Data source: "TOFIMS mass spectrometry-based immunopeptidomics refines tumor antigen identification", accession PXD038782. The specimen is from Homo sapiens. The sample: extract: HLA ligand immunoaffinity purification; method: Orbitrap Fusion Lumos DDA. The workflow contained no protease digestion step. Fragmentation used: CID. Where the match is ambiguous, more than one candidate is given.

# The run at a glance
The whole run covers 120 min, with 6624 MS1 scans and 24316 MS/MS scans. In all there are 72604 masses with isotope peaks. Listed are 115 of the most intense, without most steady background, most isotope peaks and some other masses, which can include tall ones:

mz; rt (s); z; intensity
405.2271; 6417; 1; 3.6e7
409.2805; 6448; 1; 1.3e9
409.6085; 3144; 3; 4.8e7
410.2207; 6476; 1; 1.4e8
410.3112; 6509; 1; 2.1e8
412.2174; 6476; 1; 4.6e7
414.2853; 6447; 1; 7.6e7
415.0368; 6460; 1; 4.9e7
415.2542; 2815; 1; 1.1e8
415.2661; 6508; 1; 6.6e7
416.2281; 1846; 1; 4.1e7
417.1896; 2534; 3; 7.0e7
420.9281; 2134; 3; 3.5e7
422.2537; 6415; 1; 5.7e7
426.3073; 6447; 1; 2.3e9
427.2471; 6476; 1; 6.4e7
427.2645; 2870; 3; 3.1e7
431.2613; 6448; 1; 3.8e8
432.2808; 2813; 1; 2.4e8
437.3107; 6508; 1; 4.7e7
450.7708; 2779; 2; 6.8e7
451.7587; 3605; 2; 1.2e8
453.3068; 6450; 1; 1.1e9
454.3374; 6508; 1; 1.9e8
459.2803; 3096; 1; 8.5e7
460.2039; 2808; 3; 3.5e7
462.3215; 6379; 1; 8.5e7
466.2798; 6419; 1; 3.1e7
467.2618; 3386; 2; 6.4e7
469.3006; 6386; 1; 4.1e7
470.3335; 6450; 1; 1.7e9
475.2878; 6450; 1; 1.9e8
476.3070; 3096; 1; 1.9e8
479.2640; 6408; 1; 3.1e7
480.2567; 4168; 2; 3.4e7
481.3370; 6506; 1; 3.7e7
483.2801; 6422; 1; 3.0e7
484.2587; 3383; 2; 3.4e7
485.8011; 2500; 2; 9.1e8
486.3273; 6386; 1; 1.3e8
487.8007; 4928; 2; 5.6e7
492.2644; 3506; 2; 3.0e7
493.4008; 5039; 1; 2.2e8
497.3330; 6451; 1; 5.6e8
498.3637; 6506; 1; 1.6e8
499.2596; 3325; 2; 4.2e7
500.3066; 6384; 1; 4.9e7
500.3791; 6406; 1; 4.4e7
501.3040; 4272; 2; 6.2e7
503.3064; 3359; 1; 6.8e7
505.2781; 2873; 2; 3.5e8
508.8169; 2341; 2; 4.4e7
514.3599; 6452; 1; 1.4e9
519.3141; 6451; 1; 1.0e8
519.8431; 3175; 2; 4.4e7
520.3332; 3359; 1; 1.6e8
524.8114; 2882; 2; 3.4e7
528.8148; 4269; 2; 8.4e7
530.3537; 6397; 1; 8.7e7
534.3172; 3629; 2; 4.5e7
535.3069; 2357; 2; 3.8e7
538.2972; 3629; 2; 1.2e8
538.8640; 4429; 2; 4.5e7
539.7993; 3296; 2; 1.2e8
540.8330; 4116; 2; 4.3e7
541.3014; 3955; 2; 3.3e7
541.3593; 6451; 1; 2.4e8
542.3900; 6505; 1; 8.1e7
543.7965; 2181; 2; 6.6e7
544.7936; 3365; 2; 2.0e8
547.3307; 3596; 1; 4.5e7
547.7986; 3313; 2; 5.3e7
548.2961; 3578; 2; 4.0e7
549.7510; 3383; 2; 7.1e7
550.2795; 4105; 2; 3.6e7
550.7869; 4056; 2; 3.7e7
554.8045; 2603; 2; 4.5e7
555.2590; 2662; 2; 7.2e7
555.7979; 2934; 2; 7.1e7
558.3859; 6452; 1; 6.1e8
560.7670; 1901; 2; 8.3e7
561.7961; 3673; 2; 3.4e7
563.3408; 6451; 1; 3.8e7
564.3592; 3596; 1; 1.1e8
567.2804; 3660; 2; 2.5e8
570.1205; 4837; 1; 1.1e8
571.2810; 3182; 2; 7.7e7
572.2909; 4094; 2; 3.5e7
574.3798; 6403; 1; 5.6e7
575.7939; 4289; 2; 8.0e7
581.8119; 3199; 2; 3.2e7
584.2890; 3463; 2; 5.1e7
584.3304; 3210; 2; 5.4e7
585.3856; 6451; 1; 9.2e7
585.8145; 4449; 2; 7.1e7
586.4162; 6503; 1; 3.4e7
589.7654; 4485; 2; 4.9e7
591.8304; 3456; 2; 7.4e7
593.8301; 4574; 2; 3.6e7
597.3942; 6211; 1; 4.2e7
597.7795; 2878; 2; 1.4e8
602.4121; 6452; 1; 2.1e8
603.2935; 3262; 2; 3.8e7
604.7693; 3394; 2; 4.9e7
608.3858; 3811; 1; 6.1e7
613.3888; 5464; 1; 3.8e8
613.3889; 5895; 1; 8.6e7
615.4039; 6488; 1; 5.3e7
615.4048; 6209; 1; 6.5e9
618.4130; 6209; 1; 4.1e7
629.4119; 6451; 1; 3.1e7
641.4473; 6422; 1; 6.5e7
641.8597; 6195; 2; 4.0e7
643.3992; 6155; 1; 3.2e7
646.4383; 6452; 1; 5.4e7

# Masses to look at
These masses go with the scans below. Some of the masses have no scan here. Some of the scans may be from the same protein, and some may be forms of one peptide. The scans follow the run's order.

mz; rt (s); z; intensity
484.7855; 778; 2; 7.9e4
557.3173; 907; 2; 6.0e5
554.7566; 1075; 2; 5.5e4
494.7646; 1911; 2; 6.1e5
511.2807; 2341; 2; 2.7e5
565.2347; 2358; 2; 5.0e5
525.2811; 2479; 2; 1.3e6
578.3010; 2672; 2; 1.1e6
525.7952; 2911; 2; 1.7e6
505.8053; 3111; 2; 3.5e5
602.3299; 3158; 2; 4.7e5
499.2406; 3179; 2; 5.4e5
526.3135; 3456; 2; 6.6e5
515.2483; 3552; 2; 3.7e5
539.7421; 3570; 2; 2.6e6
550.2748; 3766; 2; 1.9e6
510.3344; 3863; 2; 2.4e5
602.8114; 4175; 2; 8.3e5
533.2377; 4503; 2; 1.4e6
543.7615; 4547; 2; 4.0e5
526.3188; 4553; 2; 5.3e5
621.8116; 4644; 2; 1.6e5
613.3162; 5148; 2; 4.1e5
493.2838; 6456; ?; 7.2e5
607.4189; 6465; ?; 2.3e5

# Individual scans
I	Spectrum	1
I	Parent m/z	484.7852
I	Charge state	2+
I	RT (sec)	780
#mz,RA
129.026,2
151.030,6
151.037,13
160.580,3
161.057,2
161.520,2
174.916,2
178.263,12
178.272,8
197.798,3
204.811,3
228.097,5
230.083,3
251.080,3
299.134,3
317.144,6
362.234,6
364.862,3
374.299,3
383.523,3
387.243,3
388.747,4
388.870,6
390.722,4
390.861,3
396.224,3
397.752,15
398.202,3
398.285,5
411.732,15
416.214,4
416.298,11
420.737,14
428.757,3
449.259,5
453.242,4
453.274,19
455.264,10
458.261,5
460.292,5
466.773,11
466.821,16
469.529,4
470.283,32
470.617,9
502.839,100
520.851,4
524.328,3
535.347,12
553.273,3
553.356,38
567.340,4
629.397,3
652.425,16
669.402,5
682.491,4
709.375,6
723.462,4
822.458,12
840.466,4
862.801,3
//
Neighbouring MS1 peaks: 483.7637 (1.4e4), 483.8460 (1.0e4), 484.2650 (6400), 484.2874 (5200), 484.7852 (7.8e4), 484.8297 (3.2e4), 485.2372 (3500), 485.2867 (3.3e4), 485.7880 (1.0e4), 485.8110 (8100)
Annotated peaks:
- y3, 416.298
- y4, 553.356
- y5, 652.425
- y6, 723.462
- y6^2, 362.234
- y7^2, 397.752
- b4, 317.144
- b5, 416.214
- b6, 553.273
- b7, 709.375
- b8, 822.458
- b8^2, 411.732
- y3-18, 398.285
- y4-18, 535.347
- b3-18, 228.097
- b4-18, 299.134
- b5-18, 398.202
Possible peptides: {"SSAAVHRLK": "99%"}
Protein: Chromobox protein homolog 6 (CBX6, O95503)

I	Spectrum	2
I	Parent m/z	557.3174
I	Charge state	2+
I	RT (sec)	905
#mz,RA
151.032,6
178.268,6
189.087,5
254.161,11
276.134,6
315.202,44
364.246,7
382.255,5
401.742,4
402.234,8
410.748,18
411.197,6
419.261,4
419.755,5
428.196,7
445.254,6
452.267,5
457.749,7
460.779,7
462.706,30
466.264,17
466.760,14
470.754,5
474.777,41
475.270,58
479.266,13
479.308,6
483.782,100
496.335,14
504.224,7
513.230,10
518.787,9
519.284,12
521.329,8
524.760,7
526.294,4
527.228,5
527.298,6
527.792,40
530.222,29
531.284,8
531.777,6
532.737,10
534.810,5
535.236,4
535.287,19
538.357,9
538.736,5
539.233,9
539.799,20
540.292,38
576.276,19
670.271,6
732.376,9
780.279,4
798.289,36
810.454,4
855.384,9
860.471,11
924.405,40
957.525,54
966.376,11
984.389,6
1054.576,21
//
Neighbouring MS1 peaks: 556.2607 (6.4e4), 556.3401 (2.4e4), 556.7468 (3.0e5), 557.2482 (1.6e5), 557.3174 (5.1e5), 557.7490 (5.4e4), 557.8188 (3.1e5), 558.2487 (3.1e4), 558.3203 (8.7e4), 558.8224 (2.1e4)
Annotated peaks:
- y5, 576.276
- y6, 732.376
- y7, 860.471
- y8, 957.525
- y8^2, 479.266
- b2, 254.161
- b3, 382.255
- b4, 538.357
- b7^2, 410.748
- b8^2, 474.777
- y2-18, 276.134
- y8-17^2, 470.754
- b3-18, 364.246
- b4-17, 521.329
- b7-18^2, 401.742
- b7-17^2, 402.234
- b8-17^2, 466.264
- int PANQ, 411.197
- int PKRP, 479.308
Possible peptides: {"RPKRPANQF": "99%"}
Protein: Casein kinase II subunit beta (CSNK2B, P67870)

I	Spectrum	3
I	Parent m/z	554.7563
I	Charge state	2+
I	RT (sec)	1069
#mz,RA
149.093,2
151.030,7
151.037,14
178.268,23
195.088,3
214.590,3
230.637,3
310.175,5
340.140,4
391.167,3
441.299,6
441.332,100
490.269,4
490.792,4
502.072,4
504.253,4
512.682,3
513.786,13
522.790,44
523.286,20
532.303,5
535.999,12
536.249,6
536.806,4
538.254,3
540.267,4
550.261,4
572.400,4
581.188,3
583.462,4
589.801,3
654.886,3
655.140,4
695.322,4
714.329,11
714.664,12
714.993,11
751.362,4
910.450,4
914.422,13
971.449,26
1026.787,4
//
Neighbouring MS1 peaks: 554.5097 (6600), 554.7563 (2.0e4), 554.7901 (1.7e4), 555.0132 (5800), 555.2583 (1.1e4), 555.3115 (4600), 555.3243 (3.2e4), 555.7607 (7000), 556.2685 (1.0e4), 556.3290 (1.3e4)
Annotated peaks:
- y2, 310.175
- y6, 751.362
- y7, 914.422
- y8, 971.449
- b2, 195.088
- y4-18, 490.269
- b3-18, 340.140
- b7-18^2, 391.167
Possible peptides: {"HGYENPTYK": "85%", "anything else": "15%"}
Protein: Amyloid beta precursor like protein 2 (APLP2, Q06481)

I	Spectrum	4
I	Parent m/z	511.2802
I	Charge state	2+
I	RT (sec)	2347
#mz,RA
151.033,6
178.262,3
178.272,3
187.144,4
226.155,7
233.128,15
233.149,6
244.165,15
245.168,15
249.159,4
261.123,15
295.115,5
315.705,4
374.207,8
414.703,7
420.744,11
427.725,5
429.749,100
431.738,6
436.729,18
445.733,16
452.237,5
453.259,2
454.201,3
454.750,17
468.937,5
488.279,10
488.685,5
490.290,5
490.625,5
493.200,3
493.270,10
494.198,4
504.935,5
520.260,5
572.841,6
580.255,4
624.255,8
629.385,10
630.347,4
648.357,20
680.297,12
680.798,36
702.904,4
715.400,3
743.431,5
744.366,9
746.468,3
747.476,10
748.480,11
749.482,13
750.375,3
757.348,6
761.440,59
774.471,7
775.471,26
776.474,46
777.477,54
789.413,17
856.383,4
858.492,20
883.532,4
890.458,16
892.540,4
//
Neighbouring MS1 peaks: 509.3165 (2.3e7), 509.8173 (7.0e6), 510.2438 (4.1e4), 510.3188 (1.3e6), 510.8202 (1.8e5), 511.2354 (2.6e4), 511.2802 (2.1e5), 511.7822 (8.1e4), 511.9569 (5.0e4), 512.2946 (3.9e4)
Annotated peaks:
- y2, 233.149
- y5, 520.260
- y6, 648.357
- y7, 761.440
- y8, 858.492
- y8^2, 429.749
- b2, 261.123
- b3, 374.207
- b7, 789.413
- b8, 890.458
- b8^2, 445.733
- y6-18, 630.347
- y7-18, 743.431
- y8-18^2, 420.744
- b8-18^2, 436.729
- a2, 233.128
Possible peptides: {"YPLKTGETI": "99%"}
Protein: Phospholipid phosphatase 3 (PLPP3, O14495)

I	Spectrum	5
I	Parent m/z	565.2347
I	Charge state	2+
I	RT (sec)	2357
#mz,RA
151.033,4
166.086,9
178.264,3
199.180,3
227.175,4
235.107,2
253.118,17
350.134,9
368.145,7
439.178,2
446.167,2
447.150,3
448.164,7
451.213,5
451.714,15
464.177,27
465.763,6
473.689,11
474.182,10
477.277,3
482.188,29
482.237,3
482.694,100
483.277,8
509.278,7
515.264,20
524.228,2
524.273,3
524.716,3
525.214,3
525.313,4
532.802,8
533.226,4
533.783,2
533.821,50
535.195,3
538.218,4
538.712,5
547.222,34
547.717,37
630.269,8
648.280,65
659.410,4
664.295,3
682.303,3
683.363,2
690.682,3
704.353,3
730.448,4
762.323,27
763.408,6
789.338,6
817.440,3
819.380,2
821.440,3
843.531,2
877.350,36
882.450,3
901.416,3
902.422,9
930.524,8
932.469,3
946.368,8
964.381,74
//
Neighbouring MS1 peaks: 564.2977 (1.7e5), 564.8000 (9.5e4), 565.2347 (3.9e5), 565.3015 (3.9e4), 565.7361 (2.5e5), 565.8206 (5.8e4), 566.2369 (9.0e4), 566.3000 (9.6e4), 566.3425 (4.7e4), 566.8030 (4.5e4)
Annotated peaks:
- y1, 166.086
- y2, 253.118
- y3, 368.145
- y4, 482.188
- y6, 682.303
- b3, 448.164
- b4, 535.195
- b5, 648.280
- b6, 762.323
- b7, 877.350
- b7^2, 439.178
- b8, 964.381
- b8^2, 482.694
- y2-18, 235.107
- y3-18, 350.134
- y4-18, 464.177
- y6-18, 664.295
- b5-18, 630.269
- b8-18, 946.368
- b8-18^2, 473.689
- b8-17^2, 474.182
Possible peptides: {"HYM[+15.9949]SINDSF": "99%"}
Protein: Protein bicaudal D homolog 2 (BICD2, Q8TD16)

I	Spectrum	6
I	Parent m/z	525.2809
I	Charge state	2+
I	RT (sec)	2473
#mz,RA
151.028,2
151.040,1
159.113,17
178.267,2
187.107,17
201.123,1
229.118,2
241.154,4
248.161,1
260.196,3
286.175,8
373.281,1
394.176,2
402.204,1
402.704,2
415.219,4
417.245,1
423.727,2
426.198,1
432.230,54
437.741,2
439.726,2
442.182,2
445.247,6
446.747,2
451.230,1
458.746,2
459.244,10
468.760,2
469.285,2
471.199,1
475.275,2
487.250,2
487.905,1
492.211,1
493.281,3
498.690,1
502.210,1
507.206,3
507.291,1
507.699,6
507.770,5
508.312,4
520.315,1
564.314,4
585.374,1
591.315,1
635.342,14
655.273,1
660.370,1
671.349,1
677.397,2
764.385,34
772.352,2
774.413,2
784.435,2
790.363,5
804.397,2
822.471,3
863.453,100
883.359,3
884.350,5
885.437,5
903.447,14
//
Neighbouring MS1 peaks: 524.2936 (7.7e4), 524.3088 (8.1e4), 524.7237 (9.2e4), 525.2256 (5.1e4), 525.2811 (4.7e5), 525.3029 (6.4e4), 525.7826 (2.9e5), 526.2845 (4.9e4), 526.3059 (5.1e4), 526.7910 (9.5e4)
Annotated peaks:
- y2, 260.196
- y3, 373.281
- y4, 520.315
- y5, 635.342
- y6, 764.385
- y7, 863.453
- y7^2, 432.230
- b2, 187.107
- b3, 286.175
- b4, 415.219
- b7, 790.363
- b8, 903.447
- b7-18, 772.352
- b8-18, 885.437
- a2, 159.113
- precursor-64^2, 493.281
- int VE-28, 201.123
- int VE, 229.118
Possible peptides: {"SVVEDM[+15.9949]ILK": "99%"}
Protein: YEATS domain-containing protein 2 (YEATS2, Q9ULM3)

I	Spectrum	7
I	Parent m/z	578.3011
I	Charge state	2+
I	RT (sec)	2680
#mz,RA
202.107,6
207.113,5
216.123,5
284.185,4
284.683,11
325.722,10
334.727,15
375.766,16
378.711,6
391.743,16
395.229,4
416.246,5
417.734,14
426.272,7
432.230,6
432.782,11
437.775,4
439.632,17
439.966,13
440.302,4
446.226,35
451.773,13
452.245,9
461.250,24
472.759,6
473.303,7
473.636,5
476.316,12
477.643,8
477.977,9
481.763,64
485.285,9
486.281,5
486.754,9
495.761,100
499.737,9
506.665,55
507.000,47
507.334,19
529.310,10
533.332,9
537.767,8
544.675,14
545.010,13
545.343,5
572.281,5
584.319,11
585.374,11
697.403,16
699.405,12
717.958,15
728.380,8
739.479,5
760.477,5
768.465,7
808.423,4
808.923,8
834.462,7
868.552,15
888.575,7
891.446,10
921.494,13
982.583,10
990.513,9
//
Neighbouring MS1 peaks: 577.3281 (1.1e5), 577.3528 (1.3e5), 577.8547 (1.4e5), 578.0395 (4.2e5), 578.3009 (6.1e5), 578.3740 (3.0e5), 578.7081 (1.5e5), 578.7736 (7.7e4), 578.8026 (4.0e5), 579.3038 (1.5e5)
Annotated peaks:
- y4, 584.319
- y5, 697.403
- y6, 834.462
- y6^2, 417.734
- y7, 921.494
- y7^2, 461.250
- b5, 572.281
- b6, 728.380
- b7, 891.446
- b7^2, 446.226
- b8, 990.513
- b8^2, 495.761
- y7-18^2, 452.245
- b8-18^2, 486.754
- a2, 207.113
Possible peptides: {"AYSHLRYVF": "99%"}
Protein: Protocadherin Fat 1 (FAT1, Q14517)

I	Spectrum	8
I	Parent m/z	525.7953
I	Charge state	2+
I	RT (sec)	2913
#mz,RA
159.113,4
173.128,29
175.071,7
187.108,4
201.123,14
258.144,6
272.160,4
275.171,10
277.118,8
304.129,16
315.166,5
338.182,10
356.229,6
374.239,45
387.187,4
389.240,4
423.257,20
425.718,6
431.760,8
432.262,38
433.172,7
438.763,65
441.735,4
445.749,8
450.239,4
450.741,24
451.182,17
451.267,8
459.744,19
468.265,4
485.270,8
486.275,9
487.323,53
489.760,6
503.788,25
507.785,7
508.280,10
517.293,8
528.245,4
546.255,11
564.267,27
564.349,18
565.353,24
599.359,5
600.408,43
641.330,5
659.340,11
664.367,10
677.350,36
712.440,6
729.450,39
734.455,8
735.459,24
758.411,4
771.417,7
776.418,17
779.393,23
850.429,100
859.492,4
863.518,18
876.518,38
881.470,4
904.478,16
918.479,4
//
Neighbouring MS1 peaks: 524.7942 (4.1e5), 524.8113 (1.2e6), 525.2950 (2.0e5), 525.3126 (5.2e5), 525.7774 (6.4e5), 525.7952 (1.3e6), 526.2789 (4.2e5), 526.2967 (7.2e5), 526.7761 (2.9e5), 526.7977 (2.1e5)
Annotated peaks:
- y2, 275.171
- y3, 374.239
- y4, 487.323
- y5, 600.408
- y6, 729.450
- y7, 876.518
- y7^2, 438.763
- b2, 175.071
- b4, 451.182
- b5, 564.267
- b6, 677.350
- b7, 776.418
- b8, 904.478
- y2-17, 258.144
- y3-18, 356.229
- y7-17, 859.492
- b3-18, 304.129
- b4-18, 433.172
- b5-18, 546.255
- b6-18, 659.340
- b7-18, 758.411
- int FE, 277.118
Possible peptides: {"SSFELIVQK": "99%"}
Protein: Importin subunit beta-1 (KPNB1, Q14974)
Looks chimeric with: SVQGIIIYR (2+), giving b2 187.108, b3 315.166, y2 338.182, y3 451.267, b5 485.270, y4 564.349, y6 734.455

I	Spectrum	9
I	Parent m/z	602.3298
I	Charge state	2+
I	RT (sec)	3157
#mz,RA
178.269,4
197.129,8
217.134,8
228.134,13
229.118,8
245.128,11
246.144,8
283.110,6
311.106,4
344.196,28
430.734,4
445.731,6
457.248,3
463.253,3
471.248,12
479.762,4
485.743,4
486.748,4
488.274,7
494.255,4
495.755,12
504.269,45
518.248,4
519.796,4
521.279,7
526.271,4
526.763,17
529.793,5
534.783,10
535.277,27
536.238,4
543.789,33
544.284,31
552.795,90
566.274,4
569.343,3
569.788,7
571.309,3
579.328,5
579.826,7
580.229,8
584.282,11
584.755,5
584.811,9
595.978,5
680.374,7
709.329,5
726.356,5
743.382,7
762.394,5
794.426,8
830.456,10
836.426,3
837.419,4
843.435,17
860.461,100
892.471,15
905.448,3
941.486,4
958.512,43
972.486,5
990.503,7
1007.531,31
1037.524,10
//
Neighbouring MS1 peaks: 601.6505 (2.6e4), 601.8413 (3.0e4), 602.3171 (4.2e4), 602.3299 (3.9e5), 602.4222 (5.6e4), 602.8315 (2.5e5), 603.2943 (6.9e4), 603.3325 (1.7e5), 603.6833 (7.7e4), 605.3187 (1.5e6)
Annotated peaks:
- y2, 246.144
- y7, 860.461
- y7^2, 430.734
- y8, 1007.531
- y8^2, 504.269
- y9^2, 552.795
- b2, 197.129
- b3, 344.196
- b5, 569.343
- b7, 830.456
- b8, 958.512
- b8^2, 479.762
- b9^2, 543.789
- y2-18, 228.134
- y2-17, 229.118
- y7-17, 843.435
- y8-17, 990.503
- y8-17^2, 495.755
- y9-17^2, 544.284
- b8-17, 941.486
- b8-17^2, 471.248
- b9-18^2, 534.783
- b9-17^2, 535.277
- int PF-28, 217.134
- int PF, 245.128
- int PKNFQQ, 743.382
Possible peptides: {"VPFPKNFQQV": "99%"}
Protein: MOB kinase activator 3C (MOB3C, Q70IA8)

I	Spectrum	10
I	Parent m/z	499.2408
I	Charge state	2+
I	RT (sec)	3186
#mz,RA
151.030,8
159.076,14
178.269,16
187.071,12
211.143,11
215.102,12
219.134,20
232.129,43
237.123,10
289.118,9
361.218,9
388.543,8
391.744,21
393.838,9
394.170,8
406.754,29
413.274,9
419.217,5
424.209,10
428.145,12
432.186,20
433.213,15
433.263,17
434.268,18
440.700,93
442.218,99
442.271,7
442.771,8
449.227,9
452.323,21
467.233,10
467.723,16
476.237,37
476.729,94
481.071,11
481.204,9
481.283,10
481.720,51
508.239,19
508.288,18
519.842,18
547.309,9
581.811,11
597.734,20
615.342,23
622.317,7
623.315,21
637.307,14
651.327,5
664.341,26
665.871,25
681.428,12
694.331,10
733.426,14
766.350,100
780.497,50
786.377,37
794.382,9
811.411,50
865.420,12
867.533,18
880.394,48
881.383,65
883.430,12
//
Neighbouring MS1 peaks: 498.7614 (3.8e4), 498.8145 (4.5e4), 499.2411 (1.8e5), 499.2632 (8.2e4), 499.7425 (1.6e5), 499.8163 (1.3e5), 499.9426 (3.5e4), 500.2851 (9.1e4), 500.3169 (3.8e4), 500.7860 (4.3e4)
Annotated peaks:
- y2, 232.129
- y4, 508.239
- y5, 664.341
- y6, 811.411
- b2, 187.071
- b5, 637.307
- b6, 766.350
- b7, 880.394
- b7^2, 440.700
- y2-17, 215.102
- y6-17, 794.382
- y7-17, 865.420
- y7-17^2, 433.213
- b7-17^2, 432.186
- a2, 159.076
Possible peptides: {"DAFRFENV": "99%"}
Protein: Asparagine synthetase [glutamine-hydrolyzing] (ASNS, P08243)

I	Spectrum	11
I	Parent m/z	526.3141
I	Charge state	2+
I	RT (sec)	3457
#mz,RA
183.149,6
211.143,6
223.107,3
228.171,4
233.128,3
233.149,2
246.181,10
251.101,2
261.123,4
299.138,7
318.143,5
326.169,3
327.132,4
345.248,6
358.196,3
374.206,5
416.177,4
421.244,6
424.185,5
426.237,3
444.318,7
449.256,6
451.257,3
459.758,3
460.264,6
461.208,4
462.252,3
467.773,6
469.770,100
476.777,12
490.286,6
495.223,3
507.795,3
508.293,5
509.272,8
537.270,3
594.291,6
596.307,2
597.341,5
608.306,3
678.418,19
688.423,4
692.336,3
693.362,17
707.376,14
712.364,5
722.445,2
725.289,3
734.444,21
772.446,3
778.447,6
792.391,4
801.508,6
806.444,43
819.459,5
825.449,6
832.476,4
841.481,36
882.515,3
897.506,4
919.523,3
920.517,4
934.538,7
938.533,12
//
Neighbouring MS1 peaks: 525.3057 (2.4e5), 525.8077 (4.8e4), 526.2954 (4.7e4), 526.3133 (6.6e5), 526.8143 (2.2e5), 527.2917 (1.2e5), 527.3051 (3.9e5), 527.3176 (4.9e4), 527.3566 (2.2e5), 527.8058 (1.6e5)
Annotated peaks:
- y2, 246.181
- y3, 345.248
- y4, 444.318
- y6, 678.418
- y7, 841.481
- y7^2, 421.244
- y8, 938.533
- y8^2, 469.770
- b2, 211.143
- b3, 374.206
- b4, 537.270
- b5, 608.306
- b6, 707.376
- b7, 806.444
- b8, 934.538
- b8^2, 467.773
- y2-18, 228.171
- a2, 183.149
- a4, 509.272
- a7, 778.447
- int PY-28, 233.128
- int PY, 261.123
- int YY-28, 299.138
- int YY, 327.132
- int PYY, 424.185
- int PYYA, 495.223
- int PYYAV, 594.291
- int PYYAVV, 693.362
Possible peptides: {"LPYYAVVKV": "99%"}
Protein: Protocadherin Fat 1 (FAT1, Q14517)

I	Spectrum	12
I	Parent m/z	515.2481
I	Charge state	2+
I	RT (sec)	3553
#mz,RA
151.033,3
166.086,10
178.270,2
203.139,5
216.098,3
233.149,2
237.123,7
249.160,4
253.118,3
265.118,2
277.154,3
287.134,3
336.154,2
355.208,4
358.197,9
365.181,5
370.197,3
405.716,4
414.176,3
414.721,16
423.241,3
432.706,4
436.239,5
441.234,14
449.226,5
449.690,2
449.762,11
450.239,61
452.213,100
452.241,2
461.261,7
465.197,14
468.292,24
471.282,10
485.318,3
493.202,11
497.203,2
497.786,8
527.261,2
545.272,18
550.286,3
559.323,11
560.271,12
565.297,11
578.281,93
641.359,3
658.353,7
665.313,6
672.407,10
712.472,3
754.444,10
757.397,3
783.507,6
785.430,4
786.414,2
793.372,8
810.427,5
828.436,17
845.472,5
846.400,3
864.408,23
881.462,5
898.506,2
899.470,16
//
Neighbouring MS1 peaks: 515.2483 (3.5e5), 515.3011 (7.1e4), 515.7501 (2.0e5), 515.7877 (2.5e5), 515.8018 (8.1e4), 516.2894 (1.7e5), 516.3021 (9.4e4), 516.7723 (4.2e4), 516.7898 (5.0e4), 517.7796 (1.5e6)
Annotated peaks:
- y1, 166.086
- y2, 237.123
- y3, 365.181
- y4, 452.213
- y5, 565.297
- b2, 265.118
- b3, 336.154
- b4, 465.197
- b5, 578.281
- b6, 665.313
- b7, 793.372
- b8, 864.408
- b5-18, 560.271
- b8-18, 846.400
- a5, 550.286
- int SQ, 216.098
- int SQA, 287.134
Possible peptides: {"TYAEISQAF": "99%"}
Protein: Solute carrier family 2, facilitated glucose transporter member 9 (SLC2A9, Q9NRM0)

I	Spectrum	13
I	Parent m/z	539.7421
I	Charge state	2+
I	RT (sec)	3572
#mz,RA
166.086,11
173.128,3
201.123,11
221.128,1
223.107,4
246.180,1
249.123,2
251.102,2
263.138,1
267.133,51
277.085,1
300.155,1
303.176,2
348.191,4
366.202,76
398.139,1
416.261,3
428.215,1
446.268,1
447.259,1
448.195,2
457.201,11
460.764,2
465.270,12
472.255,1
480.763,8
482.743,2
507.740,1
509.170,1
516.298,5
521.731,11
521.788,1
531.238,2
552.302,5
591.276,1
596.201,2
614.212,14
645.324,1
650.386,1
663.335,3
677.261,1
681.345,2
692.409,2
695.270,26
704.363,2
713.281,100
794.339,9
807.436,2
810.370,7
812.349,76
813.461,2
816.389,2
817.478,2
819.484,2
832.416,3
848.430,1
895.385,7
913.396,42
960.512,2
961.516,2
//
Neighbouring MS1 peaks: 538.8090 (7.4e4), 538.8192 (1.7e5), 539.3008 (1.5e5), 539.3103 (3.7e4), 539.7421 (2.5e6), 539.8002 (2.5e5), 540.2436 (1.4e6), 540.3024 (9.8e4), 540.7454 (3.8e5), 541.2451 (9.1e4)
Annotated peaks:
- y1, 166.086
- y2, 267.133
- y3, 366.202
- y4, 465.270
- y5, 552.302
- y6, 681.345
- b2, 251.102
- b3, 398.139
- b5, 614.212
- b6, 713.281
- b7, 812.349
- b8, 913.396
- y2-18, 249.123
- y3-18, 348.191
- y4-18, 447.259
- y6-18, 663.335
- y7-18, 810.370
- b4-18, 509.170
- b5-18, 596.201
- b6-18, 695.270
- b7-18, 794.339
- b8-18, 895.385
- a2, 223.107
- precursor-64^2, 507.740
- int VT-28, 173.128
- int VT, 201.123
- int M[+15.9949]E, 277.085
Possible peptides: {"SYM[+15.9949]ESVVTF": "99%"}
Protein: BCAS3 microtubule associated cell migration factor (BCAS3, Q9H6U6)

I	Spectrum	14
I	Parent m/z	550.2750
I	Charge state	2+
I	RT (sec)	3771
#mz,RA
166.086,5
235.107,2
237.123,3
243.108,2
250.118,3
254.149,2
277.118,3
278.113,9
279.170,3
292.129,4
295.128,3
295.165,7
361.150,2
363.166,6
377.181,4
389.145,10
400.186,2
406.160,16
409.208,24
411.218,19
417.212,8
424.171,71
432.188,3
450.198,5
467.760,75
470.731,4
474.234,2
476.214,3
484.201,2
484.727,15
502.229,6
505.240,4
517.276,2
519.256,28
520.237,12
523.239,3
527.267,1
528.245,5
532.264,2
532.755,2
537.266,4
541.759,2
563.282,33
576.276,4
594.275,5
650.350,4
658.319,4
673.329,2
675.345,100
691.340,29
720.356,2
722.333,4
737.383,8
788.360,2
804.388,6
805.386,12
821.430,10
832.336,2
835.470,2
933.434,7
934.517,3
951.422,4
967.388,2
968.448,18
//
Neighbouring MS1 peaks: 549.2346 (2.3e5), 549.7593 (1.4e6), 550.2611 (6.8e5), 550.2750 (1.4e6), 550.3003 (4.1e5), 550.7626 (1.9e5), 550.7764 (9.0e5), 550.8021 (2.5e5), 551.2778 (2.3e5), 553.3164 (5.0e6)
Annotated peaks:
- y2, 295.165
- y3, 409.208
- y4, 537.266
- y5, 650.350
- y6, 737.383
- b2, 235.107
- b3, 363.166
- b4, 450.198
- b5, 563.282
- b6, 691.340
- b7, 805.386
- b8, 968.448
- y4-18, 519.256
- y4-17, 520.237
- y6-17, 720.356
- b4-18, 432.188
- b6-18, 673.329
- b7-17, 788.360
- b8-17, 951.422
- precursor-17^2, 541.759
Possible peptides: {"AYQSIQNYL": "99%"}
Protein: ER degradation-enhancing alpha-mannosidase-like protein 1 (EDEM1, Q92611)
Looks chimeric with: NYVQAVEEF (2+), giving y1 166.086, b2 278.113, y2 295.128, b3 377.181, y3 424.171, b4 505.240, y4 523.239, b5 576.276, y5 594.275, b6 675.345, y6 722.333, b7 804.388, b8 933.434

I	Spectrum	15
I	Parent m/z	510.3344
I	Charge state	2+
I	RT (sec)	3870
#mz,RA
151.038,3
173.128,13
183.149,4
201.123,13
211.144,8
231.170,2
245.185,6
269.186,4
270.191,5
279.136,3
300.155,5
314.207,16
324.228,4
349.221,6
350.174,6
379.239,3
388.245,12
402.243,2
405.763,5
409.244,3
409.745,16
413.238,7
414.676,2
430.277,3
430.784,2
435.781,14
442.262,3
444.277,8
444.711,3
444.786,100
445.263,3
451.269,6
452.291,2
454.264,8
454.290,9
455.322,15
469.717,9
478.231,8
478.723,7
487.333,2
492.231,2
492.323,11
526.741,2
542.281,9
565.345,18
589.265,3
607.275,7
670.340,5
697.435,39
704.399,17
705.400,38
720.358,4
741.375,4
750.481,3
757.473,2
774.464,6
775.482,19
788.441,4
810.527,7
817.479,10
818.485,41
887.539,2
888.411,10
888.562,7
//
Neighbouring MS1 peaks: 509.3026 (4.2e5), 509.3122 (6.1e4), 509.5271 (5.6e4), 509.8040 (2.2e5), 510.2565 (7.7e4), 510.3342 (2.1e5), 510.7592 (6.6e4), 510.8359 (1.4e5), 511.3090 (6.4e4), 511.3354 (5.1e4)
Annotated peaks:
- y2, 245.185
- y4, 455.322
- y7, 750.481
- b2, 270.191
- b5, 565.345
- b7, 775.482
- b7^2, 388.245
- b8, 888.562
- b8^2, 444.786
- b7-18, 757.473
- b7-18^2, 379.239
- b8-18^2, 435.781
- int PLL, 324.228
- int LPPT, 409.244
Possible peptides: {"RLPPTPLLL": "85%", "anything else": "15%"}
Protein: Lipid droplet-regulating VLDL assembly factor AUP1 (AUP1, Q9Y679)

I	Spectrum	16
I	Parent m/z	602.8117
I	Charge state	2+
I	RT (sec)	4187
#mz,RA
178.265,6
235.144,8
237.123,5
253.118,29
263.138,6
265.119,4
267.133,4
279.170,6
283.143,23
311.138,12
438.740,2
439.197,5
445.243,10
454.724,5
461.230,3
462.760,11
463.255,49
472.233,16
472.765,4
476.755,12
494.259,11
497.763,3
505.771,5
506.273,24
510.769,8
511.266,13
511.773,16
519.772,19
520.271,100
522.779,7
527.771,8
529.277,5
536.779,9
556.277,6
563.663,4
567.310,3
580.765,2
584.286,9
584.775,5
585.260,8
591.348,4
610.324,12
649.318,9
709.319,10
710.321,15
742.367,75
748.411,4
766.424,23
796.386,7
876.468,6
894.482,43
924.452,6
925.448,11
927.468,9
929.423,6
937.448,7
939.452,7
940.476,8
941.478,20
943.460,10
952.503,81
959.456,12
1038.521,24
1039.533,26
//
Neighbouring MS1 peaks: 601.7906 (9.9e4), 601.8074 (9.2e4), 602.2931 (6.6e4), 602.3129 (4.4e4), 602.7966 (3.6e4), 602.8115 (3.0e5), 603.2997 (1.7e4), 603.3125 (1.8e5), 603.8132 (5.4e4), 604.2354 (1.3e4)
Annotated peaks:
- y2, 253.118
- y4, 463.255
- y5, 610.324
- y6, 766.424
- y7, 894.482
- y8^2, 529.277
- b2, 311.138
- b3, 439.197
- b5, 742.367
- b7, 952.503
- b7^2, 476.755
- b8, 1039.533
- b8^2, 520.271
- y4-18, 445.243
- y6-18, 748.411
- y7-18, 876.468
- y7-18^2, 438.740
- b8-18^2, 511.266
- a2, 283.143
Possible peptides: {"FYQRFPLSF": "99%"}
Protein: ER degradation-enhancing alpha-mannosidase-like protein 1 (EDEM1, Q92611)

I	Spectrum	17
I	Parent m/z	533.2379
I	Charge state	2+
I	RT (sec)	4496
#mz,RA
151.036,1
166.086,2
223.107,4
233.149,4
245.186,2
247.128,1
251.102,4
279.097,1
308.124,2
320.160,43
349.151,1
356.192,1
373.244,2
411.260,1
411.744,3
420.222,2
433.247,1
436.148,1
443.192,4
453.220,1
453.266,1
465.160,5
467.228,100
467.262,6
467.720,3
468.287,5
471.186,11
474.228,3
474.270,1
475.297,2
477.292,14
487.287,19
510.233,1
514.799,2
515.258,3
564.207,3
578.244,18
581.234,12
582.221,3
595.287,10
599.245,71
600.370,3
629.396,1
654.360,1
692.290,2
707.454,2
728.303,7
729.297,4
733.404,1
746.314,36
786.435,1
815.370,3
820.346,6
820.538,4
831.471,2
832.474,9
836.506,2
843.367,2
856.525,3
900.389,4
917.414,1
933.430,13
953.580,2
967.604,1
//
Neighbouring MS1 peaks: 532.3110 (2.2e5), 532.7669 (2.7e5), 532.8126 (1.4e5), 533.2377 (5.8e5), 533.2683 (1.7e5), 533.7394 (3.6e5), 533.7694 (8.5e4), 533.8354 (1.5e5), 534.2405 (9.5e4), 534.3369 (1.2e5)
Annotated peaks:
- y1, 166.086
- y2, 223.107
- y3, 320.160
- y4, 467.228
- y5, 595.287
- y7, 815.370
- b2, 251.102
- b3, 308.124
- b4, 471.186
- b5, 599.245
- b6, 746.314
- b7, 843.367
- b8, 900.389
- b5-18, 581.234
- b5-17, 582.221
- b6-18, 728.303
- a4, 443.192
- int GYQ, 349.151
Possible peptides: {"SYGYQFPGF": "99%"}
Protein: RNA-binding protein Musashi homolog 2 (MSI2, Q96DH6)
Looks chimeric with: DYGEINQLL (2+), giving y2 245.186, b2 279.097, y3 373.244, b4 465.160, y4 487.287, b5 578.244, y5 600.370, b6 692.290, y7 786.435, b7 820.346, b8 933.430

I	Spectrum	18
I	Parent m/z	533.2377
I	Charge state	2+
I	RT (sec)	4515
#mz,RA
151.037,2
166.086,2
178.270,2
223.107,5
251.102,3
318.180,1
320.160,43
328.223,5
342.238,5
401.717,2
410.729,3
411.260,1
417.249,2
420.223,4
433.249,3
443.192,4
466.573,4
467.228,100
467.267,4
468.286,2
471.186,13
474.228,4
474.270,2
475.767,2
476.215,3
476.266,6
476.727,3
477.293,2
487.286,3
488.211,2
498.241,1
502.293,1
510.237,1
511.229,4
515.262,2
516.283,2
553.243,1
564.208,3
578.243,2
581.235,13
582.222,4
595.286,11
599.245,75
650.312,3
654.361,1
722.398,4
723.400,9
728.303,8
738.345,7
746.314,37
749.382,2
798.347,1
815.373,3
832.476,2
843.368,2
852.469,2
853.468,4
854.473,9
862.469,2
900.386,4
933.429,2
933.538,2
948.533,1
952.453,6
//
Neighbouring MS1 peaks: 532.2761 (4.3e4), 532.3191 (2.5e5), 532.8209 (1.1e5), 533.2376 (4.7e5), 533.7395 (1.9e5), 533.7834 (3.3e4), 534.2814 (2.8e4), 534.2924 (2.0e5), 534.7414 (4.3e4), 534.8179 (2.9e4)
The same precursor as scan 17 and at about the same time. Shared peaks include scan 17's b7, b8, y1, y2, y3, y4, y5 and y7.
Annotated peaks:
- y1, 166.086
- y2, 223.107
- y3, 320.160
- y4, 467.228
- y5, 595.286
- y7, 815.373
- b2, 251.102
- b4, 471.186
- b5, 599.245
- b6, 746.314
- b7, 843.368
- b8, 900.386
- y7-17, 798.347
- b5-18, 581.235
- b5-17, 582.222
- b6-18, 728.303
- a4, 443.192
Possible peptides: {"SYGYQFPGF": "99%"}
Protein: RNA-binding protein Musashi homolog 2 (MSI2, Q96DH6)

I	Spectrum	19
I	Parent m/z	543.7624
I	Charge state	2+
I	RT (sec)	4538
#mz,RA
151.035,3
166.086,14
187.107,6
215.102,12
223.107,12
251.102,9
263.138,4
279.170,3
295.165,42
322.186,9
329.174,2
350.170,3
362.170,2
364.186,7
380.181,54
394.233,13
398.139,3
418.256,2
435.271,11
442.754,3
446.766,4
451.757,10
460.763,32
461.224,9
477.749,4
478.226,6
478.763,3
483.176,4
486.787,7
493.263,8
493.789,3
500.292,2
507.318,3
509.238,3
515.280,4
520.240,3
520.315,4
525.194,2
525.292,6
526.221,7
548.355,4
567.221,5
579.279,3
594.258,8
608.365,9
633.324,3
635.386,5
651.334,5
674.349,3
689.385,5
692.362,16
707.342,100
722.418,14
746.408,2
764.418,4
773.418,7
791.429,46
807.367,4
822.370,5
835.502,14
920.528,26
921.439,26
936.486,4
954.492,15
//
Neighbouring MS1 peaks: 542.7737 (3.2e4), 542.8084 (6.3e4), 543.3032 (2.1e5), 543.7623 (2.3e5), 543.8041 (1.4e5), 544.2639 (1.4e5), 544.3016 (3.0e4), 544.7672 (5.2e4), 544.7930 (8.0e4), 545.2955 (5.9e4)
Annotated peaks:
- y1, 166.086
- y3, 380.181
- y4, 493.263
- y6, 689.385
- b2, 251.102
- b3, 398.139
- b5, 594.258
- b6, 707.342
- b7, 822.370
- b8, 921.439
- y3-18, 362.170
- a2, 223.107
Possible peptides: {"SYM[+15.9949]PVIDVF": "99%"}
Protein: C2 domain-containing protein 3 (C2CD3, Q4AC94)
Looks chimeric with: SYVQTLVYI (2+), giving y2 295.165, b3 350.170, y3 394.233, b4 478.226, y4 507.318, b5 579.279, y5 608.365, b6 692.362, b7 791.429, b8 954.492

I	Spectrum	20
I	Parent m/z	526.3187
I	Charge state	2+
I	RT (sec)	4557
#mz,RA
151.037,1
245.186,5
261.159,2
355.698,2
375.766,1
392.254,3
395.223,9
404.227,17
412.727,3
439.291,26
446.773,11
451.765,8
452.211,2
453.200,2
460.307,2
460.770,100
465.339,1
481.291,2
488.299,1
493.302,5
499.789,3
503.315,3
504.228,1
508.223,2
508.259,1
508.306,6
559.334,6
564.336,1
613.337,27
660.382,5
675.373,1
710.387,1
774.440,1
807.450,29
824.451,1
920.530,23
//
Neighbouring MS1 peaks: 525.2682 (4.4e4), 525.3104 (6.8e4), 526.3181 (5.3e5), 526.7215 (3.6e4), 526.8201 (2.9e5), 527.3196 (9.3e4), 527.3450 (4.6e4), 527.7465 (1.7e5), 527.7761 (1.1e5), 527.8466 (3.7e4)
Annotated peaks:
- y2, 245.186
- y3, 392.254
- y4, 493.302
- y5, 564.336
- b4, 488.299
- b5, 559.334
- b6, 660.382
- b7, 807.450
- b7^2, 404.227
- b8, 920.530
- b8^2, 460.770
- b7-18^2, 395.223
- b8-18^2, 451.765
- int FL, 261.159
Possible peptides: {"RFLAATFLL": "99%"}
Protein: NPC intracellular cholesterol transporter 2 (NPC2, P61916)

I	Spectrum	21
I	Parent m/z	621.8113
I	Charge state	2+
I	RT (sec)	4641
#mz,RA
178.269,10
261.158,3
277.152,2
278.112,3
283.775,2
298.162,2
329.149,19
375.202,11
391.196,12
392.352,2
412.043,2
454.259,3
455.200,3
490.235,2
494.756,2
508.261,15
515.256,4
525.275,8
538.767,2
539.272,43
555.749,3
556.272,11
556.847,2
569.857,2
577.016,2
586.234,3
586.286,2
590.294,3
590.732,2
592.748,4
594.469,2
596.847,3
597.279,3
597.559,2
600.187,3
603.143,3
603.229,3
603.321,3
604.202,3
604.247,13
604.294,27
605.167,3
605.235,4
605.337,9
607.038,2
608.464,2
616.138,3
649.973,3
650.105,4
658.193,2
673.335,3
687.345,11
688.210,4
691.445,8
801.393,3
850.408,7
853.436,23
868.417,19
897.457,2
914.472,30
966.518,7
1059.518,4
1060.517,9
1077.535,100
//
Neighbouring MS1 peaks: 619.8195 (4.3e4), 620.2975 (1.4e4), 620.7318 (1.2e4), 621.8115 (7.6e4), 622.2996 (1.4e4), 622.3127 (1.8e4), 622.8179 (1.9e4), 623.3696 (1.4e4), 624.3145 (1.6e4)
Annotated peaks:
- y2, 329.149
- y4, 556.272
- y7, 868.417
- b2, 261.158
- b3, 375.202
- b6, 687.345
- b7, 801.393
- b8, 914.472
- b9, 1077.535
- y7-18, 850.408
- b9-18, 1059.518
- b9-17, 1060.517
- int LY, 277.152
- int NLY, 391.196
Possible peptides: {"LFNPNTNLYF": "99%"}
Protein: Phytanoyl-CoA hydroxylase-interacting protein-like (PHYHIPL, Q96FC7)

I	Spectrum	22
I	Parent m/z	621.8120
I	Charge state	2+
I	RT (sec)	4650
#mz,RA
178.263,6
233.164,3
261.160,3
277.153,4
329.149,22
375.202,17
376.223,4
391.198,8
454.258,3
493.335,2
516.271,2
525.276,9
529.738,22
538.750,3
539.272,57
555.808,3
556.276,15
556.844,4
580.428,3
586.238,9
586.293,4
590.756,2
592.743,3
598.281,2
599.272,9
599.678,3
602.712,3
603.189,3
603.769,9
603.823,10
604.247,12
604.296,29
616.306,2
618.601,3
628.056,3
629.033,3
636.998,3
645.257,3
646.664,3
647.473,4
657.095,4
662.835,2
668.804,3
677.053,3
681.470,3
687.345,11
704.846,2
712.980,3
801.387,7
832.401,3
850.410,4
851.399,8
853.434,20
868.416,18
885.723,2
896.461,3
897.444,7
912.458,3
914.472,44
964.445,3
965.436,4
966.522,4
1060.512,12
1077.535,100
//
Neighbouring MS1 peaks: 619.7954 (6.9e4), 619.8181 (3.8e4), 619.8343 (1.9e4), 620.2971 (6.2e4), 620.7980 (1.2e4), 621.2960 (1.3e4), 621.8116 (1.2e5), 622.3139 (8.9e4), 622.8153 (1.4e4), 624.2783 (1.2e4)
Same precursor as scan 21 and at about the same time. Recurring here: that scan's b3, b6, b7, b8, b9, y2, y4 and y7.
Annotated peaks:
- y2, 329.149
- y4, 556.276
- y7, 868.416
- b2, 261.160
- b3, 375.202
- b5, 586.293
- b6, 687.345
- b7, 801.387
- b8, 914.472
- b9, 1077.535
- y7-18, 850.410
- y7-17, 851.399
- y8-18, 964.445
- y8-17, 965.436
- b8-18, 896.461
- b8-17, 897.444
- b9-17, 1060.512
- a2, 233.164
- int LY, 277.153
- int NLY, 391.198
Possible peptides: {"LFNPNTNLYF": "99%"}
Protein: Phytanoyl-CoA hydroxylase-interacting protein-like (PHYHIPL, Q96FC7)

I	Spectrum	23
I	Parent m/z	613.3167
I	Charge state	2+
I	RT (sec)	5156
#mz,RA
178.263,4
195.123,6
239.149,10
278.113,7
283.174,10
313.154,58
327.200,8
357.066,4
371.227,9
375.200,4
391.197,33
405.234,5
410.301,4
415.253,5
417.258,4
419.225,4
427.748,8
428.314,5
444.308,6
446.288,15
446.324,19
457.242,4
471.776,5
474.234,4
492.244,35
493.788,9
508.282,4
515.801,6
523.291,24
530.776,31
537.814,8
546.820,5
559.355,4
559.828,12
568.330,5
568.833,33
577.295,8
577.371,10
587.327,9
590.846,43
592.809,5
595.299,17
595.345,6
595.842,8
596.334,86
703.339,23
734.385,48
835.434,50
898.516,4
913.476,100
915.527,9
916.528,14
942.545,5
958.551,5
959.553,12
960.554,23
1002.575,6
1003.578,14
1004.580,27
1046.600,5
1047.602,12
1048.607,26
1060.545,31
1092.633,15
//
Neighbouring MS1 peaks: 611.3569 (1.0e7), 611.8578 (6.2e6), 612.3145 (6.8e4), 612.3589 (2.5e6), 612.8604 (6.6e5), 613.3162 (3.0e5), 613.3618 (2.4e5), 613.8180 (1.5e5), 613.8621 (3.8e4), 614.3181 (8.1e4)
Annotated peaks:
- y2, 313.154
- y4, 523.291
- y6, 734.385
- y7, 835.434
- b2, 278.113
- b3, 391.197
- b4, 492.244
- b6, 703.339
- b8, 913.476
- b9, 1060.545
- b4-18, 474.234
Possible peptides: {"NYITPNPIFF": "99%"}
Protein: Sulfite oxidase, mitochondrial (SUOX, P51687)

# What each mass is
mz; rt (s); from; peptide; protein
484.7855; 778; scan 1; SSAAVHRLK; CBX6
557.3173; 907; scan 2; RPKRPANQF; CSNK2B
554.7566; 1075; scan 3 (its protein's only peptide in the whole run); HGYENPTYK; APLP2 (rests on one peptide)
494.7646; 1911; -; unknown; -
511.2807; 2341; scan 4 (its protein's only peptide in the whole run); YPLKTGETI; PLPP3 (rests on one peptide)
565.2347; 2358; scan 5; HYM[+15.9949]SINDSF; BICD2
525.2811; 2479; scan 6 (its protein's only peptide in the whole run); SVVEDM[+15.9949]ILK; YEATS2 (rests on one peptide)
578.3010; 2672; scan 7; AYSHLRYVF; FAT1
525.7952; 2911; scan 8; SSFELIVQK; KPNB1
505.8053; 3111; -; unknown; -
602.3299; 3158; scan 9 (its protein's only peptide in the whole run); VPFPKNFQQV; MOB3C (rests on one peptide)
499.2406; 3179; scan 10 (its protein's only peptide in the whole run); DAFRFENV; ASNS (rests on one peptide)
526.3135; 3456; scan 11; LPYYAVVKV; FAT1
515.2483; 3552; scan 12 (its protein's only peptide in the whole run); TYAEISQAF; SLC2A9 (rests on one peptide)
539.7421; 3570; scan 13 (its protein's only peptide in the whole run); SYM[+15.9949]ESVVTF; BCAS3 (rests on one peptide)
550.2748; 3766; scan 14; AYQSIQNYL; EDEM1
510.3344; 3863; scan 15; RLPPTPLLL; AUP1
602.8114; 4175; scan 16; FYQRFPLSF; EDEM1
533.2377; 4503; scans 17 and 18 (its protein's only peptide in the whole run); SYGYQFPGF; MSI2 (rests on one peptide)
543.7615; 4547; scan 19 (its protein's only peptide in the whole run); SYM[+15.9949]PVIDVF; C2CD3 (rests on one peptide)
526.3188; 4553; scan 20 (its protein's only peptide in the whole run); RFLAATFLL; NPC2 (rests on one peptide)
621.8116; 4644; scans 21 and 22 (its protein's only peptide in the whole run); LFNPNTNLYF; PHYHIPL (rests on one peptide)
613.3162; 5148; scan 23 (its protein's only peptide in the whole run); NYITPNPIFF; SUOX (rests on one peptide)
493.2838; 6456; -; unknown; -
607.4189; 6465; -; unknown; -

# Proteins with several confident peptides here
- Scans 7 and 11: 2 peptides of Protocadherin Fat 1 (FAT1, Q14517). These scans cover residues 394-402 and 2084-2092 of its 4588 residues.
- Scans 14 and 16: 2 peptides of ER degradation-enhancing alpha-mannosidase-like protein 1 (EDEM1, Q92611). These scans cover residues 33-41 and 395-403 of its 657 residues.